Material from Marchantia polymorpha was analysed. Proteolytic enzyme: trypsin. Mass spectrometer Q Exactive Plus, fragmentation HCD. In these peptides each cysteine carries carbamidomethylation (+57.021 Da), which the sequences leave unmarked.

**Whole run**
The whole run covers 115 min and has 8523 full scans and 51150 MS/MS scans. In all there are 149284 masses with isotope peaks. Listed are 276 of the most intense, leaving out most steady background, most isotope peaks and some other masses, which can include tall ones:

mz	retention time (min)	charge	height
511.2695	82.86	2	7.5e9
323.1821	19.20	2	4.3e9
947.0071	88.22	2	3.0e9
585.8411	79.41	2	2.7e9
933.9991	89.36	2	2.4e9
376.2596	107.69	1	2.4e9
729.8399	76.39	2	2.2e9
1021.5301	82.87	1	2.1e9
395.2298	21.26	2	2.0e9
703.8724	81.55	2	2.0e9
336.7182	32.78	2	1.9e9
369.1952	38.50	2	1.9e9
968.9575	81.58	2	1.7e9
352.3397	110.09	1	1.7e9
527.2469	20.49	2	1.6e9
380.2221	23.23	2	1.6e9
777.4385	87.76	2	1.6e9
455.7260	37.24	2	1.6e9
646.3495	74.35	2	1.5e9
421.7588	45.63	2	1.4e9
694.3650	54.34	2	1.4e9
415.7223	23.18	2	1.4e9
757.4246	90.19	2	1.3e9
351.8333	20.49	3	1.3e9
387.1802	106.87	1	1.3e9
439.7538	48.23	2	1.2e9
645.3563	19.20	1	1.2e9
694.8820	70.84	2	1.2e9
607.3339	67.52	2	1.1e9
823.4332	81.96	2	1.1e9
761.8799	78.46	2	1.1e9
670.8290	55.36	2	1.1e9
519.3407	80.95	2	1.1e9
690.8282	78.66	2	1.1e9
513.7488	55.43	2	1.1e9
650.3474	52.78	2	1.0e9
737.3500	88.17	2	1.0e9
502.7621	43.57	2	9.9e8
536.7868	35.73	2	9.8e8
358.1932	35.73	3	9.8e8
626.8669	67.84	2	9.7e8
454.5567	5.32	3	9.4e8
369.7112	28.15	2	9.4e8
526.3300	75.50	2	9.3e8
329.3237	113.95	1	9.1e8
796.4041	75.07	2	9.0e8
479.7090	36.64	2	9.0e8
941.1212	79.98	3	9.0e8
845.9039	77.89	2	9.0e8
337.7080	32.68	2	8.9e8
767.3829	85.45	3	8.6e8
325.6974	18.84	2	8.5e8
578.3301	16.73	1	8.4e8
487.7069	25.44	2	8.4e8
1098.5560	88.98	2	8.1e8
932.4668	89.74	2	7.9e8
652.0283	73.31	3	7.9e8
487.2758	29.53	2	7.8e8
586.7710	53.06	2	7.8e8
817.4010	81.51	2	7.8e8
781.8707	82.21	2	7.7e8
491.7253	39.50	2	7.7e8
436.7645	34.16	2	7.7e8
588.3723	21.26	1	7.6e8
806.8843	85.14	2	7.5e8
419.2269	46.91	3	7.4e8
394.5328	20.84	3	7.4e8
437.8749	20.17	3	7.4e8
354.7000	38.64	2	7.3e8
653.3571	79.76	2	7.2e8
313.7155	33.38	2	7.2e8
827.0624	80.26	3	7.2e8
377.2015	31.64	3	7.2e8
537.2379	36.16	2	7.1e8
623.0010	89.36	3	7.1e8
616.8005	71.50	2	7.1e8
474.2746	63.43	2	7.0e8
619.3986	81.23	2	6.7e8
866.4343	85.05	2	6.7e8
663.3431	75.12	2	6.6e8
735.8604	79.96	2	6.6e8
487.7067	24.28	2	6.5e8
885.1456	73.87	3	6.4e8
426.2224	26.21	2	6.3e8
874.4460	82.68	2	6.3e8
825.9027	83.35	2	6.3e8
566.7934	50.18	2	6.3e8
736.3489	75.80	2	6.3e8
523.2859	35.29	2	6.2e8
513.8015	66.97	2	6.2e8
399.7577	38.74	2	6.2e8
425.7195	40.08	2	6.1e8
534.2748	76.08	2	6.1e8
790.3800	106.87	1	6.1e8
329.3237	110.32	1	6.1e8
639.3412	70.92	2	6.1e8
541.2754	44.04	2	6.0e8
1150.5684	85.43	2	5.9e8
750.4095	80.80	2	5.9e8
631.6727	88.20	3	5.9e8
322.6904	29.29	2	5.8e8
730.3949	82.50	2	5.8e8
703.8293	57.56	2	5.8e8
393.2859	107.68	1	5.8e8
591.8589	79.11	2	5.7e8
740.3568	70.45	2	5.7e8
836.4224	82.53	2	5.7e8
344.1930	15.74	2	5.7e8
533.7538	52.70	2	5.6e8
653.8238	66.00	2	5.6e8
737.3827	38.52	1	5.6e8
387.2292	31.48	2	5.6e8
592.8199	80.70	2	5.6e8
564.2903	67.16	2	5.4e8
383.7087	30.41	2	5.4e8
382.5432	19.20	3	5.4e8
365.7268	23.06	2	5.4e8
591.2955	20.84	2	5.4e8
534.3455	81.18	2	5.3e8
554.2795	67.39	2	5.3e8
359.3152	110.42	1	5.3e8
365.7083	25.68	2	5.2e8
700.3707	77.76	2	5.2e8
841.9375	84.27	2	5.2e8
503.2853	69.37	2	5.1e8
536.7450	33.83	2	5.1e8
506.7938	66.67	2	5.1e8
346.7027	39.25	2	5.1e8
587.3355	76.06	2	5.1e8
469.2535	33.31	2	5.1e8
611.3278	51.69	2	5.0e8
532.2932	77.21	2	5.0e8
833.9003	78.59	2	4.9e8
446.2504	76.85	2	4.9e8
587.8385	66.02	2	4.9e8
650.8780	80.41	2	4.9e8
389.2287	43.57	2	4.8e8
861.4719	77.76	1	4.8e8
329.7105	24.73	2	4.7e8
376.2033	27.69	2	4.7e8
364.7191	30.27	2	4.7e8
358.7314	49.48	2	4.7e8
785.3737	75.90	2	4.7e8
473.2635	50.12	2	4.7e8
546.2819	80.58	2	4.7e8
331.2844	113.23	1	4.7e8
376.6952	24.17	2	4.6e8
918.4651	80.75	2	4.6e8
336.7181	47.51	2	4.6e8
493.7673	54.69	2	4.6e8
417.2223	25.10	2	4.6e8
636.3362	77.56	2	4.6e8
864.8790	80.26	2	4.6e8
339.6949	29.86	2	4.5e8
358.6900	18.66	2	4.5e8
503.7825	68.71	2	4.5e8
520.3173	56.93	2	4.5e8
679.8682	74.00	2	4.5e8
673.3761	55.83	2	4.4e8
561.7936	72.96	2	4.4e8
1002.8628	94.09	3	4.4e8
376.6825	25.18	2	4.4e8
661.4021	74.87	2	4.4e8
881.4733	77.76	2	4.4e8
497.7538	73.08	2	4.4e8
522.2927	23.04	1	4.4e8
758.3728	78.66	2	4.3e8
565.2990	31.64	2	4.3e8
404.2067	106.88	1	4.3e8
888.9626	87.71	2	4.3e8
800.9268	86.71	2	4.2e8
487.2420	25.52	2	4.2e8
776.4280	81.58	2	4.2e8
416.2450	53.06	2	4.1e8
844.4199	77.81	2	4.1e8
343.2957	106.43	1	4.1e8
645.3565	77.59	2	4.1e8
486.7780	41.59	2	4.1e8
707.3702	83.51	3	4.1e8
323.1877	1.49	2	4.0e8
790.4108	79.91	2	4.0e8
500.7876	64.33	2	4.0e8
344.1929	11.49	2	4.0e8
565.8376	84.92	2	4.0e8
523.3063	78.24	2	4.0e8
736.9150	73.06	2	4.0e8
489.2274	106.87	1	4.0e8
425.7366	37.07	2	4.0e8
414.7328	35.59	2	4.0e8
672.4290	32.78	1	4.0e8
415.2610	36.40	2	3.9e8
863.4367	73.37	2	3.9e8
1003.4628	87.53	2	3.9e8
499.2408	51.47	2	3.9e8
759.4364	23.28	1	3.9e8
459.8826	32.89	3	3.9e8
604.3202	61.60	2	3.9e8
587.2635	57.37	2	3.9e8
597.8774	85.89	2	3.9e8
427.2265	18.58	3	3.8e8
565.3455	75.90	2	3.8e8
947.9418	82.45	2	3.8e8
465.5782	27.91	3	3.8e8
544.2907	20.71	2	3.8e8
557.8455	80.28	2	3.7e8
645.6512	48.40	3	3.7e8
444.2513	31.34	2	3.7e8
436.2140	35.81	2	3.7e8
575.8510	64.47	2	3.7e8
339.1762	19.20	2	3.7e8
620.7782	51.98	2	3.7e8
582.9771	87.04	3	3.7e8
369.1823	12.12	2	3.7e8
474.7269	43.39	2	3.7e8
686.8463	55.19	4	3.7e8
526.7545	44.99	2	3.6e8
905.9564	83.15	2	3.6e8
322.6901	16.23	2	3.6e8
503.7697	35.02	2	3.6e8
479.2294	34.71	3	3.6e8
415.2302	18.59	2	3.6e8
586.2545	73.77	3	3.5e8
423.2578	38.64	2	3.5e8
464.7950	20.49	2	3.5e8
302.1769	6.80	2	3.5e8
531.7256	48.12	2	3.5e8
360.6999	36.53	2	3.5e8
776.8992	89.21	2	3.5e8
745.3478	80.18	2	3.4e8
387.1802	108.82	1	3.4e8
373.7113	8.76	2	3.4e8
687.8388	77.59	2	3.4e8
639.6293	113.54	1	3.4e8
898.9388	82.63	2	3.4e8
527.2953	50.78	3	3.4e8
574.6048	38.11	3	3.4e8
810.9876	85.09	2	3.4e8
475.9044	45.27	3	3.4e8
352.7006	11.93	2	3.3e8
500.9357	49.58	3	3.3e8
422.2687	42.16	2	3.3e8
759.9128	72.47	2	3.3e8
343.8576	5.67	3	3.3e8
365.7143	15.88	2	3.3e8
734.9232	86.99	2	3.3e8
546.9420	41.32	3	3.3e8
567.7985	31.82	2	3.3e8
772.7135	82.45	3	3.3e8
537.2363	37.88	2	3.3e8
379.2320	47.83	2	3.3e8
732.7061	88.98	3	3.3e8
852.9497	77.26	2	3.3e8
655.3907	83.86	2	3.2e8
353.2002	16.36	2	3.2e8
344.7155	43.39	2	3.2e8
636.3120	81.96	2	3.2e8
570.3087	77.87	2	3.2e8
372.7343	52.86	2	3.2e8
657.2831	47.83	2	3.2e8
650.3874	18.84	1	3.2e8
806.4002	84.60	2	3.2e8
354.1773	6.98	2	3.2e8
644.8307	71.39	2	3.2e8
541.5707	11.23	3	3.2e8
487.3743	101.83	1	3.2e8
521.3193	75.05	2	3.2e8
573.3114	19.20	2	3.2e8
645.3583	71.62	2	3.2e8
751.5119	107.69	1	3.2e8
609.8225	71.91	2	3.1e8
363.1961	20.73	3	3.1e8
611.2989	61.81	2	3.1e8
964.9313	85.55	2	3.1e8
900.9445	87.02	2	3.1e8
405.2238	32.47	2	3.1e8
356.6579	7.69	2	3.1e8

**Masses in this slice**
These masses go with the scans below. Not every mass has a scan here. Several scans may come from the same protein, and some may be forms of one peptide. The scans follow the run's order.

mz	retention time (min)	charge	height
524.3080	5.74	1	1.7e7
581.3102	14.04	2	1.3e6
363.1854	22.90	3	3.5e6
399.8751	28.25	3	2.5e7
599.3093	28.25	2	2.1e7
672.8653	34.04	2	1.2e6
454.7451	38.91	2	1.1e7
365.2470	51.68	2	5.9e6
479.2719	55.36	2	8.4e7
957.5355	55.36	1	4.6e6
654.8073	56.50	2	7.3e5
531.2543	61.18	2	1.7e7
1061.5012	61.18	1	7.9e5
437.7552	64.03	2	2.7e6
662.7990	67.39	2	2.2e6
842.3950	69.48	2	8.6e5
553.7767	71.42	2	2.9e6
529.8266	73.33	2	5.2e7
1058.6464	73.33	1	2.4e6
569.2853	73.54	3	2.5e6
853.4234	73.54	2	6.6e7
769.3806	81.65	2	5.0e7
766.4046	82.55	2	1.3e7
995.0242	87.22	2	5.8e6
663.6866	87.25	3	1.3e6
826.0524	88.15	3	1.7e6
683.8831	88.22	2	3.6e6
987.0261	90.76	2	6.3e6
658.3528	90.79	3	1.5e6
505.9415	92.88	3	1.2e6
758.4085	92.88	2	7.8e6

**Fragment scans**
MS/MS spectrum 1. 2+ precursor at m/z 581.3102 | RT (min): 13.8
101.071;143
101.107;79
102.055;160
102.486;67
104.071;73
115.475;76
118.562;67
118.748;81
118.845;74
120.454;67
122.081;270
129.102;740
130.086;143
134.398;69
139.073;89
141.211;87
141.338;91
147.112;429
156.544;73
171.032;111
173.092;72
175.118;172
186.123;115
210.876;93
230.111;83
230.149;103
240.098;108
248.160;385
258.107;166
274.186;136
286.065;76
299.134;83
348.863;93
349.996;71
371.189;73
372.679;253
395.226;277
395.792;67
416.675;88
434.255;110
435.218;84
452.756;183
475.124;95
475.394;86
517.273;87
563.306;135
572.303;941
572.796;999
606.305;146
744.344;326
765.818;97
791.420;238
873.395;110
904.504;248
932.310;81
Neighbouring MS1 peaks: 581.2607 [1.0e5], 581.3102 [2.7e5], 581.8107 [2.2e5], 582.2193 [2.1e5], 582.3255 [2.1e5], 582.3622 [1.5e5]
Top candidate: QELGKGDSVTK - 0.95
Fragment matches:
  101.071 a1+
  101.107 Imm-K
  102.055 Imm-E
  129.102 y1-H2O+
  130.086 y1-NH3+
  147.112 y1+
  186.123 internal GK
  230.111 a2+
  230.149 y2-H2O+
  240.098 b2-H2O+
  248.160 y2+
  258.107 b2+
  371.189 b3+
  434.255 y4+
  452.756 y9++
  517.273 y10++
  572.303 parent-H2O++
  572.796 parent-NH3++
  606.305 y6+
  791.420 y8+
  904.504 y9+

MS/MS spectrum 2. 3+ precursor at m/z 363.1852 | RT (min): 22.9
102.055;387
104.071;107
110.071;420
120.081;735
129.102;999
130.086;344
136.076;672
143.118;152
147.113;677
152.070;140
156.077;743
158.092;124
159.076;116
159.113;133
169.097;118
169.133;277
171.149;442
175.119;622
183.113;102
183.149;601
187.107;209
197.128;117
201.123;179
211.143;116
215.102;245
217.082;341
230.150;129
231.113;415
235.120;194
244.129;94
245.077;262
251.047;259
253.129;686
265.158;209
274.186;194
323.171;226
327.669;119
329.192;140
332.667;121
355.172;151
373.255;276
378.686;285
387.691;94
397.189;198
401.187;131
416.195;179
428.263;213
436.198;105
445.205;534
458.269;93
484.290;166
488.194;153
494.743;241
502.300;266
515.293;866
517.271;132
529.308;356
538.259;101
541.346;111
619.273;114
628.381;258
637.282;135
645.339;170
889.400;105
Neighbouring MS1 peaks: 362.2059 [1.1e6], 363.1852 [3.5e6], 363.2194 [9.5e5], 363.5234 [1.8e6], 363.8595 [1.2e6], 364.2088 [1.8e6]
Top candidate: VVDETKYPH - 0.99
Fragment matches:
  102.055 Imm-E
  110.071 Imm-H
  136.076 Imm-Y
  156.077 y1+
  171.149 a2+
  235.120 y2-H2O+
  253.129 y2+
  323.171 y5++
  378.686 y6-H2O++
  387.691 y6++
  416.195 y3+
  436.198 y7-H2O++
  445.205 y7++
  494.743 y8++
  645.339 y5+
  889.400 y7+

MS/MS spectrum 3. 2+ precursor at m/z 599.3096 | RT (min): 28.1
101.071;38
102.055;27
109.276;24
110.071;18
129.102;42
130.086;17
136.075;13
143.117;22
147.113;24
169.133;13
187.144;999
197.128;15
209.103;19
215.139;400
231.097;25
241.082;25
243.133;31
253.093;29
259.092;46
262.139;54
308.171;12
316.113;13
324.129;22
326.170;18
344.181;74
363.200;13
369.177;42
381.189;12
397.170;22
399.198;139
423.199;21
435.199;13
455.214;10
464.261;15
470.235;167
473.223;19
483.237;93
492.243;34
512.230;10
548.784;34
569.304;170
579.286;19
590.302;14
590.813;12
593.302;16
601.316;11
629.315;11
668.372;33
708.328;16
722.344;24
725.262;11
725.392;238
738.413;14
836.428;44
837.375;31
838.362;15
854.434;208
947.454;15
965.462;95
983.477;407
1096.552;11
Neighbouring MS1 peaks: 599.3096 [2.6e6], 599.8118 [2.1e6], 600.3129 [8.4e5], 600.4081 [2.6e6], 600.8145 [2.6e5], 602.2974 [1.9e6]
Top candidate: TLEEGVVAHDK - 0.99
Fragment matches:
  102.055 Imm-E
  110.071 Imm-H
  129.102 y1-H2O+
  130.086 y1-NH3+
  147.113 y1+
  187.144 a2+
  197.128 b2-H2O+
  209.103 internal AH
  215.139 b2+
  231.097 internal EE-CO
  241.082 internal EE-H2O
  243.133 internal LE
  253.093 internal HD
  259.092 internal EE
  262.139 y2+
  308.171 internal VAH
  316.113 internal EEG
  324.129 internal AHD
  326.170 b3-H2O+
  344.181 b3+
  363.200 y7++
  381.189 y3-H2O+
  399.198 y3+
  423.199 internal VAHD
  455.214 b4-H2O+
  470.235 y4+
  473.223 b4+
  483.237 y9-H2O++
  492.243 y9++
  512.230 b5-H2O+
  548.784 y10++
  569.304 y5+
  590.302 parent-H2O++
  601.316 a6+
  629.315 b6+
  668.372 y6+
  725.392 y7+
  836.428 y8-H2O+
  854.434 y8+
  965.462 y9-H2O+
  983.477 y9+
  1096.552 y10+

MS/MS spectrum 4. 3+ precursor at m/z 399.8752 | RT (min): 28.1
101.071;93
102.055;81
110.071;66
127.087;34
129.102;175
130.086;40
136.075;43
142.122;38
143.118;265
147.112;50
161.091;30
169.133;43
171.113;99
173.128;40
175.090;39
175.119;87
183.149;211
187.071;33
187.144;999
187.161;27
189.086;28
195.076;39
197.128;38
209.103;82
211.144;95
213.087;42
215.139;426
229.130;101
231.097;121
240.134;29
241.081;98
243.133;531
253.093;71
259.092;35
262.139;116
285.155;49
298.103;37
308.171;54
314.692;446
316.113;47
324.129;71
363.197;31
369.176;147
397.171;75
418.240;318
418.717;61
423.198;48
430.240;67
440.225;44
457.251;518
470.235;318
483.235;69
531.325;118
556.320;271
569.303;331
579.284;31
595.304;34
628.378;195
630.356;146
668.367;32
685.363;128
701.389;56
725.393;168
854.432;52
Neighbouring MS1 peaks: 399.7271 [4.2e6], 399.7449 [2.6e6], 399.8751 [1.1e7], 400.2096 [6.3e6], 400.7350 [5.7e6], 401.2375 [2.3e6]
The same neutral mass as scan 3, at another charge and at about the same time. Recurring here: scan 3's y1+, y2+, y4+, y5+, y6+, y7+, y7++ and y8+.
Top candidate: TLEEGVVAHDK - 0.99
Fragment matches:
  102.055 Imm-E
  110.071 Imm-H
  129.102 y1-H2O+
  130.086 y1-NH3+
  147.112 y1+
  187.144 a2+
  197.128 b2-H2O+
  215.139 b2+
  262.139 y2+
  285.155 y5++
  298.103 internal EEG-H2O
  308.171 internal VAH
  316.113 internal EEG
  324.129 internal AHD
  363.197 y7++
  418.717 y8-H2O++
  423.198 internal VAHD
  470.235 y4+
  483.235 y9-H2O++
  569.303 y5+
  668.367 y6+
  725.393 y7+
  854.432 y8+

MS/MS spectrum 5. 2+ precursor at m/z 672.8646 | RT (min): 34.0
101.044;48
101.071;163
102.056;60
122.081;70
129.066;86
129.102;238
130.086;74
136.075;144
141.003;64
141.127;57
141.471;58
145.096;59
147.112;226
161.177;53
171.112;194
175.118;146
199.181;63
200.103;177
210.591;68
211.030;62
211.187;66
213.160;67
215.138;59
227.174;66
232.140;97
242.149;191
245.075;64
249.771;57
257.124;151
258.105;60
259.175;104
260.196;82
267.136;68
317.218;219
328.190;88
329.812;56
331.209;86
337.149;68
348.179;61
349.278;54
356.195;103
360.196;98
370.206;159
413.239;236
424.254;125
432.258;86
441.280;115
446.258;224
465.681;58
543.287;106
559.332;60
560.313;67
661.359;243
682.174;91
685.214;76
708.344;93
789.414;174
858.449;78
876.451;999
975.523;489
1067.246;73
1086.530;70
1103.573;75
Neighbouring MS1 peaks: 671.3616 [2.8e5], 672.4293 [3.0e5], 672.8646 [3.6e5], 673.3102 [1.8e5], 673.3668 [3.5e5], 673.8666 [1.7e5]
Top candidate: LGAQVSQTQTGVR - 0.99
Fragment matches:
  101.071 Imm-Q
  171.112 b2+
  175.118 y1+
  242.149 b3+
  257.124 internal GAQ
  331.209 y3+
  370.206 b4+
  432.258 y4+
  543.287 y5-NH3+
  560.313 y5+
  661.359 y6+
  789.414 y7+
  858.449 y8-H2O+
  876.451 y8+
  975.523 y9+
  1103.573 y10+

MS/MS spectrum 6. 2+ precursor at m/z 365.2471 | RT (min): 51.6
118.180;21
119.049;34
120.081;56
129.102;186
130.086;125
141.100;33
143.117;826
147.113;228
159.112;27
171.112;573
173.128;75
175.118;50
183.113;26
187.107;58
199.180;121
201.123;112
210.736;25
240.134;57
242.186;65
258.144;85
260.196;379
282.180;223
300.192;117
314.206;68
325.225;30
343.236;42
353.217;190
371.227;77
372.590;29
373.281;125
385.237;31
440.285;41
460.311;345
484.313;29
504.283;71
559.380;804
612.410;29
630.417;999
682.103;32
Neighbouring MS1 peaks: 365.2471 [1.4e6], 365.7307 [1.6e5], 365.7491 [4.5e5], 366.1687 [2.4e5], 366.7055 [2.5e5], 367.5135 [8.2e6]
Top candidate: VAVSLLK - 0.99
Fragment matches:
  129.102 y1-H2O+
  130.086 y1-NH3+
  143.117 a2+
  147.113 y1+
  159.112 internal VS-CO
  171.112 b2+
  173.128 internal SL-CO
  183.113 internal SL-H2O
  187.107 internal VS
  201.123 internal SL
  240.134 internal AVS-H2O
  242.186 a3+
  258.144 internal AVS
  260.196 y2+
  282.180 internal VSL-H2O
  300.192 internal VSL
  314.206 internal SLL
  371.227 internal AVSL
  373.281 y3+
  460.311 y4+
  559.380 y5+
  612.410 y6-H2O+
  630.417 y6+

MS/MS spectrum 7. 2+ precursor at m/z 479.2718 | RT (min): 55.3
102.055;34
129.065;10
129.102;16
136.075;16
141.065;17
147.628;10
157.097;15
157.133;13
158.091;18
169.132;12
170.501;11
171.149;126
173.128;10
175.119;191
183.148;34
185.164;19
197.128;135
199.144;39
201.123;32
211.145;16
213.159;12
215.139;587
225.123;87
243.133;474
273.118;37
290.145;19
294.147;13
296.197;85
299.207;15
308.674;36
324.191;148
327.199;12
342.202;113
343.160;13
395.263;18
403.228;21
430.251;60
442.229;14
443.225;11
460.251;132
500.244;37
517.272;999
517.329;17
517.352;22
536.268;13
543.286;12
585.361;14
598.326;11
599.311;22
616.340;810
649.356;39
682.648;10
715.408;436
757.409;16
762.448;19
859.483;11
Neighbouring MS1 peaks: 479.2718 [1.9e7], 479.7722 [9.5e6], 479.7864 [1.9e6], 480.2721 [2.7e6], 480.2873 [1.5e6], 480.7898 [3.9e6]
Top candidate: ELVVGGLDR - 0.99
Fragment matches:
  102.055 a1+
  129.102 internal VG-CO
  157.097 internal VG
  158.091 y1-NH3+
  171.149 internal VV-CO
  175.119 y1+
  185.164 internal LV-CO
  199.144 internal VV
  213.159 internal LV
  215.139 a2+
  225.123 b2-H2O+
  243.133 b2+
  273.118 y2-NH3+
  290.145 y2+
  308.674 y6++
  324.191 b3-H2O+
  327.199 internal VGGL
  342.202 b3+
  343.160 internal GGLD
  403.228 y3+
  443.225 y4-NH3+
  460.251 y4+
  500.244 y5-NH3+
  517.272 y5+
  598.326 y6-H2O+
  599.311 y6-NH3+
  616.340 y6+
  715.408 y7+

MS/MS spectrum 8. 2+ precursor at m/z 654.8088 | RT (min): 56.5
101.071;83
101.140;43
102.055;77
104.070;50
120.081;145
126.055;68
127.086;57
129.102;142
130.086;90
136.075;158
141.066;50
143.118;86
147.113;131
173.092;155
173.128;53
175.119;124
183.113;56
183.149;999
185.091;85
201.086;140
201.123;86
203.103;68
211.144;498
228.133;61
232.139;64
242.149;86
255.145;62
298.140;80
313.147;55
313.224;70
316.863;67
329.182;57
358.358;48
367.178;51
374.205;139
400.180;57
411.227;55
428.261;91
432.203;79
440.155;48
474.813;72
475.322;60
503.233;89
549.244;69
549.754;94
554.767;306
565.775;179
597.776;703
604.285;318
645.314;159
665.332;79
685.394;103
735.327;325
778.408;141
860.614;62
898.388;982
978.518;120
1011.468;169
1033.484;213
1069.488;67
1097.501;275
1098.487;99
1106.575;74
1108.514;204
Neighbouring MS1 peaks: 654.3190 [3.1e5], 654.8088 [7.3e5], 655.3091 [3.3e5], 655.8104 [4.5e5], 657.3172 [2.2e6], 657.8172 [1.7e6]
Top candidate: AEPIYMTACPR - 0.99
Fragment matches:
  102.055 Imm-E
  136.075 Imm-Y
  173.092 a2+
  175.119 y1+
  201.086 b2+
  255.145 y2-NH3+
  298.140 b3+
  374.205 internal PIY
  411.227 b4+
  432.203 y3+
  503.233 y4+
  554.767 y9++
  604.285 y5+
  735.327 y6+
  898.388 y7+
  1011.468 y8+
  1108.514 y9+

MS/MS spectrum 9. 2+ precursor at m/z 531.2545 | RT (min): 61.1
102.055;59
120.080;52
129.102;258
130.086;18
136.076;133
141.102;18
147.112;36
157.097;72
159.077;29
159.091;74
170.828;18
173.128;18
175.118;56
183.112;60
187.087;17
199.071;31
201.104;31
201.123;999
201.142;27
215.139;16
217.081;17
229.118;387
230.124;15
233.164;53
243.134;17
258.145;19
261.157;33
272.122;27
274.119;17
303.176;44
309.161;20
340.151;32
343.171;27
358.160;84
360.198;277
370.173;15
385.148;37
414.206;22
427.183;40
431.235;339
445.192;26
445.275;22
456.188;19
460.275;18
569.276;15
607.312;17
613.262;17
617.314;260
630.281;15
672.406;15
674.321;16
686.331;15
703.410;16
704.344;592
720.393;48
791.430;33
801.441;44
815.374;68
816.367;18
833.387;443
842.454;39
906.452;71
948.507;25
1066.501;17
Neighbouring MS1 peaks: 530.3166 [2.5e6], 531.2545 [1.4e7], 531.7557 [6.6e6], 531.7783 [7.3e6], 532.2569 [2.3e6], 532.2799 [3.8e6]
Top candidate: DLESWAGGAR - 0.99
Fragment matches:
  102.055 Imm-E
  159.091 Imm-W
  175.118 y1+
  199.071 internal ES-H2O
  201.123 a2+
  215.139 internal LE-CO
  217.081 internal ES
  229.118 b2+
  243.134 internal LE
  274.119 internal SW
  303.176 y3+
  309.161 y6++
  340.151 b3-H2O+
  343.171 y4-NH3+
  358.160 b3+
  360.198 y4+
  414.206 y5-NH3+
  427.183 b4-H2O+
  431.235 y5+
  445.192 b4+
  613.262 b5-H2O+
  617.314 y6+
  686.331 y7-H2O+
  704.344 y7+
  815.374 y8-H2O+
  833.387 y8+

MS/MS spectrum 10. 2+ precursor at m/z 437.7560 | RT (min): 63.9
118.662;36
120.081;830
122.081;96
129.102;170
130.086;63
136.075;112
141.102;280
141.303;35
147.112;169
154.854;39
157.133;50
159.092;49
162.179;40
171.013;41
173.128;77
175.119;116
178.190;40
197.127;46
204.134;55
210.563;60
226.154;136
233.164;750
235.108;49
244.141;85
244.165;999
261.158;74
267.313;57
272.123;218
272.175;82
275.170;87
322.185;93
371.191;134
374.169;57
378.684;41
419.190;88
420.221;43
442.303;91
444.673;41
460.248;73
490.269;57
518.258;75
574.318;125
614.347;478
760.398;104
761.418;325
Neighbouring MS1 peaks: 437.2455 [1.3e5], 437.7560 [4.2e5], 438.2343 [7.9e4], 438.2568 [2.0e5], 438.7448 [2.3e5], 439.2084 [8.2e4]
Top candidate: LFEAGLPK - 0.80
Fragment matches:
  120.081 Imm-F
  129.102 y1-H2O+
  130.086 y1-NH3+
  147.112 y1+
  226.154 y2-H2O+
  233.164 a2+
  244.165 y2+
  261.158 b2+
  371.191 internal EAGL
  518.258 b5+
  614.347 y6+
  761.418 y7+

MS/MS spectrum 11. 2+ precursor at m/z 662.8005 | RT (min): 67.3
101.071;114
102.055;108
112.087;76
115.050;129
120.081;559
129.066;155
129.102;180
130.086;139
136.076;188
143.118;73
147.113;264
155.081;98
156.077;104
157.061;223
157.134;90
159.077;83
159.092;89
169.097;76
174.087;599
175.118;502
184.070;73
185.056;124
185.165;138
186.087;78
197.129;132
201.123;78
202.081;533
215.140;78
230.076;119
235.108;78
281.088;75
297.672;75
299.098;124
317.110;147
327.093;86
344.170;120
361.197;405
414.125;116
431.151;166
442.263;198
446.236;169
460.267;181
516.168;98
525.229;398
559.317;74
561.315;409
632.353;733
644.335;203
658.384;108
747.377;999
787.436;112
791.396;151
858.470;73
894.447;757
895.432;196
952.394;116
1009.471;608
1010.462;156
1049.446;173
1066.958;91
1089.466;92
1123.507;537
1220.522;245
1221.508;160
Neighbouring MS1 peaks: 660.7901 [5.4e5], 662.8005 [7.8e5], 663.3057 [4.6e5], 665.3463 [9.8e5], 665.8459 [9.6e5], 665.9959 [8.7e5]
Top candidate: NSNDFDATVWR - 0.99
Fragment matches:
  112.087 Imm-R-NH3
  120.081 Imm-F
  159.092 Imm-W
  174.087 a2+
  175.118 y1+
  184.070 b2-H2O+
  185.056 b2-NH3+
  201.123 internal TV
  202.081 b2+
  230.076 internal ND
  299.098 b3-NH3+
  317.110 internal SND
  344.170 y2-NH3+
  361.197 y2+
  414.125 b4-NH3+
  431.151 b4+
  460.267 y3+
  561.315 y4+
  632.353 y5+
  747.377 y6+
  894.447 y7+
  1009.471 y8+
  1123.507 y9+

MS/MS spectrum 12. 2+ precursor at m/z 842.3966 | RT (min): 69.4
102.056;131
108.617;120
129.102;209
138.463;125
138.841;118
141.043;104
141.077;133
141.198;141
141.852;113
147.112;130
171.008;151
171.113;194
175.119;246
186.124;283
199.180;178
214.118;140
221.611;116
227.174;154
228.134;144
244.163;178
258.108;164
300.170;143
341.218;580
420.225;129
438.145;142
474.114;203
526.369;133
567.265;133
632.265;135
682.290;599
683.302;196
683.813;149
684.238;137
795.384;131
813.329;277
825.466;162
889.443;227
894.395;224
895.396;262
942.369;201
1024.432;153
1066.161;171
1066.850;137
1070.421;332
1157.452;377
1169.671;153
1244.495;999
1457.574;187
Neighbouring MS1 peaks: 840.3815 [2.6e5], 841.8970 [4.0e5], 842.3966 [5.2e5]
Top candidate: ILNVSSGAEMPSYCR - 0.99
Fragment matches:
  175.119 y1+
  199.180 a2+
  227.174 b2+
  258.108 internal GAE
  341.218 b3+
  682.290 y5+
  813.329 y6+
  942.369 y7+
  1070.421 y9+
  1157.452 y10+
  1244.495 y11+
  1457.574 y13+

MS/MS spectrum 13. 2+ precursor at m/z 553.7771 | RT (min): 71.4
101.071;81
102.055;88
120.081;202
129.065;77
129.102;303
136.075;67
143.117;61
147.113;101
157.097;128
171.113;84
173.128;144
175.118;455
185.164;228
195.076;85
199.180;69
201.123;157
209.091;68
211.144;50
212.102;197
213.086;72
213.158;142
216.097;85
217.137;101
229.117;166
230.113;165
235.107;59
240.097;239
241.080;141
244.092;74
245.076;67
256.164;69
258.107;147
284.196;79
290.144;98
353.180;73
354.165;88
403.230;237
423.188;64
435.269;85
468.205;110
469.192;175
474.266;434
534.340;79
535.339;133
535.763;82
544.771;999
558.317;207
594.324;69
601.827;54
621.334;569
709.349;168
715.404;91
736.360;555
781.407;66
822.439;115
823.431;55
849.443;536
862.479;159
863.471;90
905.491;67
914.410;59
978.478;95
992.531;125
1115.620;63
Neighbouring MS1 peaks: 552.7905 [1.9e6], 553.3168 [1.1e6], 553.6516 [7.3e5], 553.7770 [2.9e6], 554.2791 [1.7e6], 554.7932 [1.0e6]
Top candidate: QELDFALDR - 0.99
Fragment matches:
  101.071 a1+
  102.055 Imm-E
  120.081 Imm-F
  175.118 y1+
  201.123 internal LD-CO
  229.117 internal LD
  230.113 a2+
  240.097 b2-H2O+
  241.080 b2-NH3+
  258.107 b2+
  290.144 y2+
  353.180 b3-H2O+
  354.165 b3-NH3+
  403.230 y3+
  468.205 b4-H2O+
  469.192 b4-NH3+
  474.266 y4+
  544.771 parent-H2O++
  621.334 y5+
  736.360 y6+
  849.443 y7+
  978.478 y8+

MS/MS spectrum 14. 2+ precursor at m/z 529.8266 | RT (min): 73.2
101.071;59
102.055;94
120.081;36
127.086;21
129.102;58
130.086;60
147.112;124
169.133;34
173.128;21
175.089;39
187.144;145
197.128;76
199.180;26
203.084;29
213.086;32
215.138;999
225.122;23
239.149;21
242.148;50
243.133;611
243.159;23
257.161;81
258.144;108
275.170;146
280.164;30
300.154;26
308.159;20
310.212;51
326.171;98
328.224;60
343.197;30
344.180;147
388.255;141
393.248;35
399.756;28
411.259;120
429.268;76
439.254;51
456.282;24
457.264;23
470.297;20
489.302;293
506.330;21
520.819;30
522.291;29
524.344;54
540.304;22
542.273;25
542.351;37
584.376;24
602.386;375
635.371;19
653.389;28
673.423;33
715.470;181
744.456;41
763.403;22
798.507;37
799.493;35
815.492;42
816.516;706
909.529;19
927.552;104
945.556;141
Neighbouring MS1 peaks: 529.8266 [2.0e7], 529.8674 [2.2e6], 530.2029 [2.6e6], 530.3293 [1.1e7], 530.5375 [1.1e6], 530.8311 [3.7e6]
Top candidate: LETLLTLQK - 0.99
Fragment matches:
  101.071 Imm-Q
  102.055 Imm-E
  129.102 y1-H2O+
  130.086 y1-NH3+
  147.112 y1+
  215.138 a2+
  225.122 b2-H2O+
  242.148 internal LQ
  243.133 b2+
  257.161 y2-H2O+
  258.144 y2-NH3+
  275.170 y2+
  310.212 internal TLL-H2O
  326.171 b3-H2O+
  328.224 internal TLL
  343.197 internal TLQ
  344.180 b3+
  388.255 y3+
  399.756 y7-H2O++
  429.268 a4+
  439.254 b4-H2O+
  456.282 internal LTLQ
  457.264 b4+
  489.302 y4+
  520.819 parent-H2O++
  584.376 y5-H2O+
  602.386 y5+
  653.389 b6-H2O+
  715.470 y6+
  798.507 y7-H2O+
  799.493 y7-NH3+
  816.516 y7+
  927.552 y8-H2O+
  945.556 y8+

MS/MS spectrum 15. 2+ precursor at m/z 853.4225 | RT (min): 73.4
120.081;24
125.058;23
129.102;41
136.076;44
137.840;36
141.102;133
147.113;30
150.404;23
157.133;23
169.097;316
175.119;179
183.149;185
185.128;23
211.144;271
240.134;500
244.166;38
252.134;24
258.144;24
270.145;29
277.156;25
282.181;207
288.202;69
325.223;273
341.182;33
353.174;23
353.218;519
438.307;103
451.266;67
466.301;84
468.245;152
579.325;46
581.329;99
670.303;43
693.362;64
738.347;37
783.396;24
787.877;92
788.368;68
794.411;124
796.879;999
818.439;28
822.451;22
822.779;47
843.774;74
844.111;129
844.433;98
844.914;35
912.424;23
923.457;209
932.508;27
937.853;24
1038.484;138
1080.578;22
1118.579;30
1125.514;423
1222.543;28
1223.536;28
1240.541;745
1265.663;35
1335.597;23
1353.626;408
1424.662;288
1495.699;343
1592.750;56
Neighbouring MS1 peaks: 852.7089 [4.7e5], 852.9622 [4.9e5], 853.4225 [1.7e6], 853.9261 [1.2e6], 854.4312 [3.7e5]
Top candidate: IPAALDSDETNQYLR - 0.99
Fragment matches:
  136.076 Imm-Y
  141.102 internal PA-CO
  157.133 internal AL-CO
  169.097 internal PA
  175.119 y1+
  183.149 a2+
  185.128 internal AL
  211.144 b2+
  240.134 internal PAA
  277.156 internal YL
  282.181 b3+
  288.202 y2+
  325.223 a4+
  353.218 b4+
  438.307 a5+
  451.266 y3+
  466.301 b5+
  468.245 internal PAALD
  579.325 y4+
  581.329 b6+
  693.362 y5+
  787.877 y14-H2O++
  788.368 y14-NH3++
  794.411 y6+
  796.879 y14++
  844.914 parent-NH3++
  912.424 b9+
  923.457 y7+
  1038.484 y8+
  1125.514 y9+
  1240.541 y10+
  1353.626 y11+
  1424.662 y12+
  1495.699 y13+
  1592.750 y14+

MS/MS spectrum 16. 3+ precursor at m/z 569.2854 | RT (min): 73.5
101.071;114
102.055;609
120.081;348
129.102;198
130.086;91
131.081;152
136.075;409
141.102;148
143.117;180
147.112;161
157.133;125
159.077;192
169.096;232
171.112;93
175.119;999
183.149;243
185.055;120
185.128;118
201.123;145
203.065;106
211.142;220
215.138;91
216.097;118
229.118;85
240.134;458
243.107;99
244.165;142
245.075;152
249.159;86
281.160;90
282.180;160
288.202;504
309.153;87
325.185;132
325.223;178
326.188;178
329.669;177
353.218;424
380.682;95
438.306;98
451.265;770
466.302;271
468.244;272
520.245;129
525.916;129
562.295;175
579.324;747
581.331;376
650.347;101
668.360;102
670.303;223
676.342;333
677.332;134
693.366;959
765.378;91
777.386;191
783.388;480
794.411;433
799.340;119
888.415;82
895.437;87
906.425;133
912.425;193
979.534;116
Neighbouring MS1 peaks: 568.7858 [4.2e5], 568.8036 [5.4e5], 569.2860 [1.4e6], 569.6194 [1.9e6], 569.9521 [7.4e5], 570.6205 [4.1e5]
Same neutral mass as scan 15, at another charge and at about the same time. Shared peaks include that scan's b6+, b9+, y1+, y2+, y3+, y4+, y5+ and y6+.
Top candidate: IPAALDSDETNQYLR - 0.90; else PIAALDSDETNQYLR - 0.05
Fragment matches under the best match:
  101.071 Imm-Q
  102.055 Imm-E
  136.075 Imm-Y
  141.102 internal PA-CO
  157.133 internal AL-CO
  169.096 internal PA
  175.119 y1+
  183.149 a2+
  185.055 internal DS-H2O
  185.128 internal AL
  201.123 internal LD-CO
  203.065 internal DS
  211.142 b2+
  216.097 internal TN
  229.118 internal LD
  240.134 internal PAA
  243.107 internal NQ
  245.075 internal DE
  282.180 b3+
  288.202 y2+
  325.223 a4+
  353.218 b4+
  438.306 a5+
  451.265 y3+
  466.302 b5+
  468.244 internal PAALD
  562.295 y4-NH3+
  579.324 y4+
  581.331 b6+
  650.347 b7-H2O+
  668.360 b7+
  676.342 y5-NH3+
  693.366 y5+
  765.378 b8-H2O+
  777.386 y6-NH3+
  783.388 b8+
  794.411 y6+
  906.425 y7-NH3+
  912.425 b9+

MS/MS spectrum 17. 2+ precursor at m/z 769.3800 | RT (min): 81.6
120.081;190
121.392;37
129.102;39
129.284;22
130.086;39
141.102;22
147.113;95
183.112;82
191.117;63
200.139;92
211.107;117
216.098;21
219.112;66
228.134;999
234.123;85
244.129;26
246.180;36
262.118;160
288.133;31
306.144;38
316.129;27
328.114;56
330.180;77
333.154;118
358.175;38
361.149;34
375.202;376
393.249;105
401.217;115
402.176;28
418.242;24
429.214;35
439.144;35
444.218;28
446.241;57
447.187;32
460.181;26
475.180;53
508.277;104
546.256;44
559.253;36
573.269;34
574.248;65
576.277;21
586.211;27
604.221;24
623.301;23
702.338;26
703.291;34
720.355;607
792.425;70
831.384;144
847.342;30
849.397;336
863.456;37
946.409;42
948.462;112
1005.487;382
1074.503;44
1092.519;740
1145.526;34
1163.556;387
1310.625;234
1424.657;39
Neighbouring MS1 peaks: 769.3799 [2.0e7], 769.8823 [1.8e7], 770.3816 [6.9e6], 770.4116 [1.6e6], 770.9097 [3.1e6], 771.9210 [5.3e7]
Top candidate: INFASGVEPDDFVK - 0.99
Fragment matches:
  120.081 Imm-F
  129.102 y1-H2O+
  130.086 y1-NH3+
  147.113 y1+
  191.117 internal FA-CO
  200.139 a2+
  211.107 b2-NH3+
  216.098 internal ASG
  219.112 internal FA
  228.134 b2+
  234.123 internal NF-CO
  244.129 internal SGV
  246.180 y2+
  262.118 internal NF
  288.133 internal FAS-H2O
  306.144 internal FAS
  328.114 internal PDD
  333.154 internal NFA
  358.175 b3-NH3+
  375.202 b3+
  393.249 y3+
  418.242 a4+
  429.214 b4-NH3+
  446.241 b4+
  475.180 internal PDDF
  508.277 y4+
  573.269 b6-NH3+
  574.248 internal PDDFV
  623.301 y5+
  702.338 y6-H2O+
  720.355 y6+
  831.384 y7-H2O+
  849.397 y7+
  948.462 y8+
  1005.487 y9+
  1074.503 y10-H2O+
  1092.519 y10+
  1163.556 y11+
  1310.625 y12+
  1424.657 y13+

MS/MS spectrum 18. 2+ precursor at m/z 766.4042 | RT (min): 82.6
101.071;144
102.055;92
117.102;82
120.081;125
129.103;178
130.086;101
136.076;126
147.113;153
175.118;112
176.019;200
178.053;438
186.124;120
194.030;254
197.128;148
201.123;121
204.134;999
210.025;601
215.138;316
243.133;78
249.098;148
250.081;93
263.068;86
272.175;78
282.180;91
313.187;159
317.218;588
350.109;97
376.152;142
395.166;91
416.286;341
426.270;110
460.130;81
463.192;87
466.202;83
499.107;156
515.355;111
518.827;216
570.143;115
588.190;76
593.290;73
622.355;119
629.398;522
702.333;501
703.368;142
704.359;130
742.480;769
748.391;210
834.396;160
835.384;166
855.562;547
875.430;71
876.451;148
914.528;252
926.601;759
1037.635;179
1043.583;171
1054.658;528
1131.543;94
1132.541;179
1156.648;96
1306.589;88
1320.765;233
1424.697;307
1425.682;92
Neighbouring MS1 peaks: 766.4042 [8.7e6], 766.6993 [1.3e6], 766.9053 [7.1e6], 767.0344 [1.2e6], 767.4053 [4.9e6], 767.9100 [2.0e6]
Top candidate: IDM(ox)LEGLEQIGGIK - 0.90
Fragment matches:
  101.071 Imm-Q
  102.055 Imm-E
  129.103 y1-H2O+
  130.086 y1-NH3+
  147.113 y1+
  201.123 a2+
  317.218 y3+
  376.152 b3+
  914.528 y9+
  1043.583 y10+
  1156.648 y11+

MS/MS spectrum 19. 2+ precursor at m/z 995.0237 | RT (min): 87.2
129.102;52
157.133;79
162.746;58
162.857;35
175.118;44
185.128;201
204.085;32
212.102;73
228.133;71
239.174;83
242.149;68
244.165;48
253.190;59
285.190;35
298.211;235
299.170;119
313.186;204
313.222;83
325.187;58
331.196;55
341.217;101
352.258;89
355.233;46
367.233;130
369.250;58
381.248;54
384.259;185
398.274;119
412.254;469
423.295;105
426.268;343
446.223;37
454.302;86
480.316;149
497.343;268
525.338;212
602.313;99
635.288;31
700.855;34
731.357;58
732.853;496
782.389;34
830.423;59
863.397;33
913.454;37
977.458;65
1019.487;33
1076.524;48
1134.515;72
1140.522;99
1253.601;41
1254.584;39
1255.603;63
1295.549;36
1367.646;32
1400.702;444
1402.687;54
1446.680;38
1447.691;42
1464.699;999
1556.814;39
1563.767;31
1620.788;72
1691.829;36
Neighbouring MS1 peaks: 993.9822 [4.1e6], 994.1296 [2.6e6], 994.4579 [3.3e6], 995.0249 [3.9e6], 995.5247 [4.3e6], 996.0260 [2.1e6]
Top candidate: ALLAGVPNLYM(ox)VEGVDSPK - 0.99
Fragment matches:
  129.102 y1-H2O+
  157.133 a2+
  185.128 b2+
  212.102 internal PN
  228.133 internal NL
  242.149 internal LAG
  244.165 y2+
  298.211 b3+
  313.186 y3-H2O+
  325.187 internal PNL
  331.196 y3+
  341.217 internal LAGV
  355.233 internal LLAG
  369.250 b4+
  398.274 a5+
  426.268 b5+
  446.223 y4+
  497.343 a6+
  525.338 b6+
  602.313 y6+
  635.288 internal PNLYM(ox)
  700.855 y13-CH4SO++
  731.357 y7+
  732.853 y13++
  782.389 y14++
  830.423 y8+
  913.454 y9-CH4SO+
  977.458 y9+
  1076.524 y10-CH4SO+
  1140.522 y10+
  1253.601 y11+
  1367.646 y12+
  1400.702 y13-CH4SO+
  1446.680 y13-H2O+
  1447.691 y13-H2O+ isotope
  1464.699 y13+
  1563.767 y14+
  1620.788 y15+
  1691.829 y16+

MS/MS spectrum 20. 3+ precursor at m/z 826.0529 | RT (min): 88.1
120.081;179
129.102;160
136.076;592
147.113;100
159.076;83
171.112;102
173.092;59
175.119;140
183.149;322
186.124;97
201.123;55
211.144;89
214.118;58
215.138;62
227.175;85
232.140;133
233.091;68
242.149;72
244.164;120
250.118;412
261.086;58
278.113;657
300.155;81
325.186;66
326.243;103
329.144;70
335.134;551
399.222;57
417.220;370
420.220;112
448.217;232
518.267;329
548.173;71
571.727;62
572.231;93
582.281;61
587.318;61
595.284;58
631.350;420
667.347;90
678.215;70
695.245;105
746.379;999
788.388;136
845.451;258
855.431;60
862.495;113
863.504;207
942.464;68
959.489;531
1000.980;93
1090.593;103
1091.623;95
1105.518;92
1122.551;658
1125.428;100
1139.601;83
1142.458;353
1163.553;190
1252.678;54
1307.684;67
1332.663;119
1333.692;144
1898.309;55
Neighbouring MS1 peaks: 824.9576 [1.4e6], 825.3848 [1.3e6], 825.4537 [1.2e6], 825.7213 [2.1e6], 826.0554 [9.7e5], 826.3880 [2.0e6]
Top candidate: unknown

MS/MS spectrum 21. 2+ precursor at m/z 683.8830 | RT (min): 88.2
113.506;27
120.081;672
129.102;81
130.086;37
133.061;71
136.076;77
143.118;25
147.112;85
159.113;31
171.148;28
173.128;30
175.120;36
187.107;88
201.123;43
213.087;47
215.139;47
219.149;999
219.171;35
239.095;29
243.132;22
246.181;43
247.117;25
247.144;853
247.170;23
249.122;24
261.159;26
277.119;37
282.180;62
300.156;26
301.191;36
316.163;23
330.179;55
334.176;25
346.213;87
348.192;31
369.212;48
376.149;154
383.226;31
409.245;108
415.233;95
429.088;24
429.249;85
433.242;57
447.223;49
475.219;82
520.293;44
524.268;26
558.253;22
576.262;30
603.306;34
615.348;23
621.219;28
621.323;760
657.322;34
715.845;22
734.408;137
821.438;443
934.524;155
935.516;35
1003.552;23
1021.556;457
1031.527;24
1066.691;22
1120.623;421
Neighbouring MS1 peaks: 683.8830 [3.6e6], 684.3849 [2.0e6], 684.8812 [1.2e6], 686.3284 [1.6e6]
Top candidate: FVVSLSIPDYVK - 0.99
Fragment matches:
  120.081 Imm-F
  129.102 y1-H2O+
  130.086 y1-NH3+
  136.076 Imm-Y
  147.112 y1+
  159.113 internal VS-CO
  173.128 internal SL-CO
  187.107 internal VS
  201.123 internal SL
  213.087 internal PD
  219.149 a2+
  246.181 y2+
  247.144 b2+
  346.213 b3+
  376.149 internal PDY
  409.245 y3+
  415.233 b4-H2O+
  433.242 b4+
  475.219 internal PDYV
  524.268 y4+
  615.348 b6-H2O+
  621.323 y5+
  734.408 y6+
  821.438 y7+
  934.524 y8+
  1003.552 y9-H2O+
  1021.556 y9+
  1120.623 y10+

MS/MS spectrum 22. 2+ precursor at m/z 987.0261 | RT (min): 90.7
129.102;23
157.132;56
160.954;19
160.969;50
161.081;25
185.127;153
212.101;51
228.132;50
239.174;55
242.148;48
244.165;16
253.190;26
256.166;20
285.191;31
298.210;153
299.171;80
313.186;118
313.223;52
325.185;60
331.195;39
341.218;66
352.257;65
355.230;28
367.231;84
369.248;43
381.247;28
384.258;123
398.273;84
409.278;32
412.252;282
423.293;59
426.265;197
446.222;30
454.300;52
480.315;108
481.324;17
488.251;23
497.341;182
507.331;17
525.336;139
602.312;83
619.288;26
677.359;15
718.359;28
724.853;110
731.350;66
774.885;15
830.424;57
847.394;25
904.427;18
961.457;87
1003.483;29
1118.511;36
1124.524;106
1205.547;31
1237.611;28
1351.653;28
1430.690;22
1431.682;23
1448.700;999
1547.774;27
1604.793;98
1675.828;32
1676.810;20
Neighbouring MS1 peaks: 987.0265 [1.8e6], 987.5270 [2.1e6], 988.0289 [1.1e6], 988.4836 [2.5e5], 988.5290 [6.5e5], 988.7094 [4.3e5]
Relative to scan 19, this peptide measures about 16.00 Da lighter. The peaks in common include that scan's b5+, b6+, y2+, y3+, y4+, y6+, y7+ and y8+. Moved by the same mass: scan 19's y9+ to 961.457, y10+ to 1124.524, y11+ to 1237.611, y12+ to 1351.653, y13+ to 1448.700.
Top candidate: ALLAGVPNLYMVEGVDSPK - 0.99
Fragment matches:
  129.102 y1-H2O+
  157.132 a2+
  185.127 b2+
  212.101 internal PN
  228.132 internal NL
  242.148 internal LAG
  244.165 y2+
  298.210 b3+
  313.186 y3-H2O+
  325.185 internal PNL
  331.195 y3+
  341.218 internal LAGV
  355.230 internal LLAG
  369.248 b4+
  398.273 a5+
  426.265 b5+
  446.222 y4+
  488.251 internal PNLY
  497.341 a6+
  507.331 b6-H2O+
  525.336 b6+
  602.312 y6+
  619.288 internal PNLYM
  718.359 internal PNLYMV
  724.853 y13++
  731.350 y7+
  830.424 y8+
  961.457 y9+
  1124.524 y10+
  1237.611 y11+
  1351.653 y12+
  1430.690 y13-H2O+
  1431.682 y13-NH3+
  1448.700 y13+
  1547.774 y14+
  1604.793 y15+
  1675.828 y16+

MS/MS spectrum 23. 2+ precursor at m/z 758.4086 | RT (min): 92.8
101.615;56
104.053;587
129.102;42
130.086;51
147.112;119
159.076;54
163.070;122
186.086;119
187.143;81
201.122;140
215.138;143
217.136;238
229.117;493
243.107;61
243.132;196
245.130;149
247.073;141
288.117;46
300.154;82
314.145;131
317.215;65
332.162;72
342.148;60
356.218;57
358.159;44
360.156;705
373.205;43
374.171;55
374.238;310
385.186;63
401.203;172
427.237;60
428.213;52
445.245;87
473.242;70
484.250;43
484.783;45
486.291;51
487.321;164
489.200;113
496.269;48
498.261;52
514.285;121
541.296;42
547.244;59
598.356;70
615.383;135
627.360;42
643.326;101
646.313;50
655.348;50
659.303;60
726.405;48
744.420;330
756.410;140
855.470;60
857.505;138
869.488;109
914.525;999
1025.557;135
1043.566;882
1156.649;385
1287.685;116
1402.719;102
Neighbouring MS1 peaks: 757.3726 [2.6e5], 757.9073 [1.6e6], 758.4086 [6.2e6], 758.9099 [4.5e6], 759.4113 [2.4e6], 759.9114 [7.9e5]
Against scan 18, the neutral mass is about 15.99 Da lighter. Recurring here: that scan's y1+, y3+, y9+, y10+ and y11+. Moved by the same mass: that scan's b3+ to 360.156.
Top candidate: IDMLEGLEQIGGIK - 0.99
Fragment matches:
  104.053 Imm-M
  129.102 y1-H2O+
  130.086 y1-NH3+
  147.112 y1+
  201.122 a2+
  217.136 internal ML-CO
  229.117 b2+
  243.132 internal LE
  245.130 internal ML
  247.073 internal DM
  300.154 internal LEG
  317.215 y3+
  332.162 a3+
  342.148 b3-H2O+
  360.156 b3+
  374.171 internal MLE
  374.238 y4+
  428.213 internal GLEQ
  445.245 a4+
  473.242 b4+
  487.321 y5+
  489.200 internal DMLE
  598.356 y6-NH3+
  615.383 y6+
  659.303 b6+
  726.405 y7-H2O+
  744.420 y7+
  857.505 y8+
  914.525 y9+
  1025.557 y10-H2O+
  1043.566 y10+
  1156.649 y11+
  1287.685 y12+
  1402.719 y13+
Further peaks fit a co-eluting peptide: ITGEILEIVAGANASG [z=2] - y2+ 163.070, b2+ 215.138, b4+ 401.203, b5+ 514.285, y7+ 547.244, y8+ 646.313, b7+ 756.410, b8+ 869.488

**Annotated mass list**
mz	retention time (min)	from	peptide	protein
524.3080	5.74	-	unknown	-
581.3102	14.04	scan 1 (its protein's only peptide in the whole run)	QELGKGDSVTK	JmjC domain-containing protein (A0AAF6AXR5) (rests on one peptide)
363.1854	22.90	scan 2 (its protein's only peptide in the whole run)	VVDETKYPH	Sm-like protein LSM2 (A0AAF6AU51) (rests on one peptide)
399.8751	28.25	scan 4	TLEEGVVAHDK	Uncharacterized protein (A0A176VRQ0)
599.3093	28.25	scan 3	TLEEGVVAHDK	Uncharacterized protein (A0A176VRQ0)
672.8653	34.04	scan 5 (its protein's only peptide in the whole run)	LGAQVSQTQTGVR	CNH domain-containing protein (A0AAF6AK69) (rests on one peptide)
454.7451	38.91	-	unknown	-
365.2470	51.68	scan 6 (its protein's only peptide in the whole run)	VAVSLLK	Pentatricopeptide repeat-containing protein-mitochondrial domain-containing protein (A0AAF6AU79) (rests on one peptide)
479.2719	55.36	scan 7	ELVVGGLDR	Lysine--tRNA ligase (A0A176W7Y4)
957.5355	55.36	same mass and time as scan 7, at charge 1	ELVVGGLDR	Lysine--tRNA ligase (A0A176W7Y4)
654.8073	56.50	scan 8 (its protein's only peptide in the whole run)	AEPIYMTACPR	Rhamnogalacturonase A/B/Epimerase-like pectate lyase domain-containing protein (A0A176WAS6) (rests on one peptide)
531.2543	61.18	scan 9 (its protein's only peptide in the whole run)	DLESWAGGAR	Pyrroline-5-carboxylate reductase (A0AAF6AKE8) (rests on one peptide)
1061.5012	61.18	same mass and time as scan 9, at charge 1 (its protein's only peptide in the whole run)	DLESWAGGAR	Pyrroline-5-carboxylate reductase (A0AAF6AKE8) (rests on one peptide)
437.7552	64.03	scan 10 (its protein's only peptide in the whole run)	LFEAGLPK (uncertain)	Uncharacterized protein (A0A176VXW4), if the peptide is right (rests on one peptide)
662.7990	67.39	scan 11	NSNDFDATVWR	Probable Ufm1-specific protease (A0A176VHB0)
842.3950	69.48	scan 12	ILNVSSGAEMPSYCR	Probable Ufm1-specific protease (A0A176VHB0)
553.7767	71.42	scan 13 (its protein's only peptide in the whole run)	QELDFALDR	peptidyl-tRNA hydrolase (A0A176VYT2) (rests on one peptide)
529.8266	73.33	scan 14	LETLLTLQK	Uncharacterized protein (A0A176VRQ0)
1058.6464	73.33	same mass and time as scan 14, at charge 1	LETLLTLQK	Uncharacterized protein (A0A176VRQ0)
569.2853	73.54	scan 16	IPAALDSDETNQYLR	Lysine--tRNA ligase (A0A176W7Y4)
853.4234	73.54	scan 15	IPAALDSDETNQYLR	Lysine--tRNA ligase (A0A176W7Y4)
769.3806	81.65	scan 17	INFASGVEPDDFVK	Lysine--tRNA ligase (A0A176W7Y4)
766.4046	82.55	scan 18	IDM(ox)LEGLEQIGGIK	Lysine--tRNA ligase (A0A176W7Y4)
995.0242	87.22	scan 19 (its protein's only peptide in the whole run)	ALLAGVPNLYM(ox)VEGVDSPK	Pyridoxal phosphate homeostasis protein (A0AAF6APE3) (rests on one peptide)
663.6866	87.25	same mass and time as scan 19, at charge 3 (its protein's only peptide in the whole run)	ALLAGVPNLYM(ox)VEGVDSPK	Pyridoxal phosphate homeostasis protein (A0AAF6APE3) (rests on one peptide)
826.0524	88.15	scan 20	unknown	-
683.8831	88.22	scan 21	FVVSLSIPDYVK	Lysine--tRNA ligase (A0A176W7Y4)
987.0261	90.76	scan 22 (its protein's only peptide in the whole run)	ALLAGVPNLYMVEGVDSPK	Pyridoxal phosphate homeostasis protein (A0AAF6APE3) (rests on one peptide)
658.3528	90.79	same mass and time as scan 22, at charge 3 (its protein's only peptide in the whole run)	ALLAGVPNLYMVEGVDSPK	Pyridoxal phosphate homeostasis protein (A0AAF6APE3) (rests on one peptide)
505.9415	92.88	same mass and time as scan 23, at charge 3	IDMLEGLEQIGGIK	Lysine--tRNA ligase (A0A176W7Y4)
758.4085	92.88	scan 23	IDMLEGLEQIGGIK	Lysine--tRNA ligase (A0A176W7Y4)

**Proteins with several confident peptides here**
- Scans 3, 4 and 14: 2 peptides of Uncharacterized protein (AXG93_1231s1150, A0A176VRQ0). These scans cover residues 196-215 of its 289 residues.
- Scans 7, 15, 16, 17, 18, 21 and 23: 5 peptides of Lysine--tRNA ligase (AXG93_1862s1350, A0A176W7Y4). These scans cover residues 107-118, 168-181, 346-354 and 434-462 of its 626 residues.
- Scans 11 and 12: 2 peptides of Probable Ufm1-specific protease (AXG93_4182s1340, A0A176VHB0). These scans cover residues 140-150 and 535-549 of its 640 residues.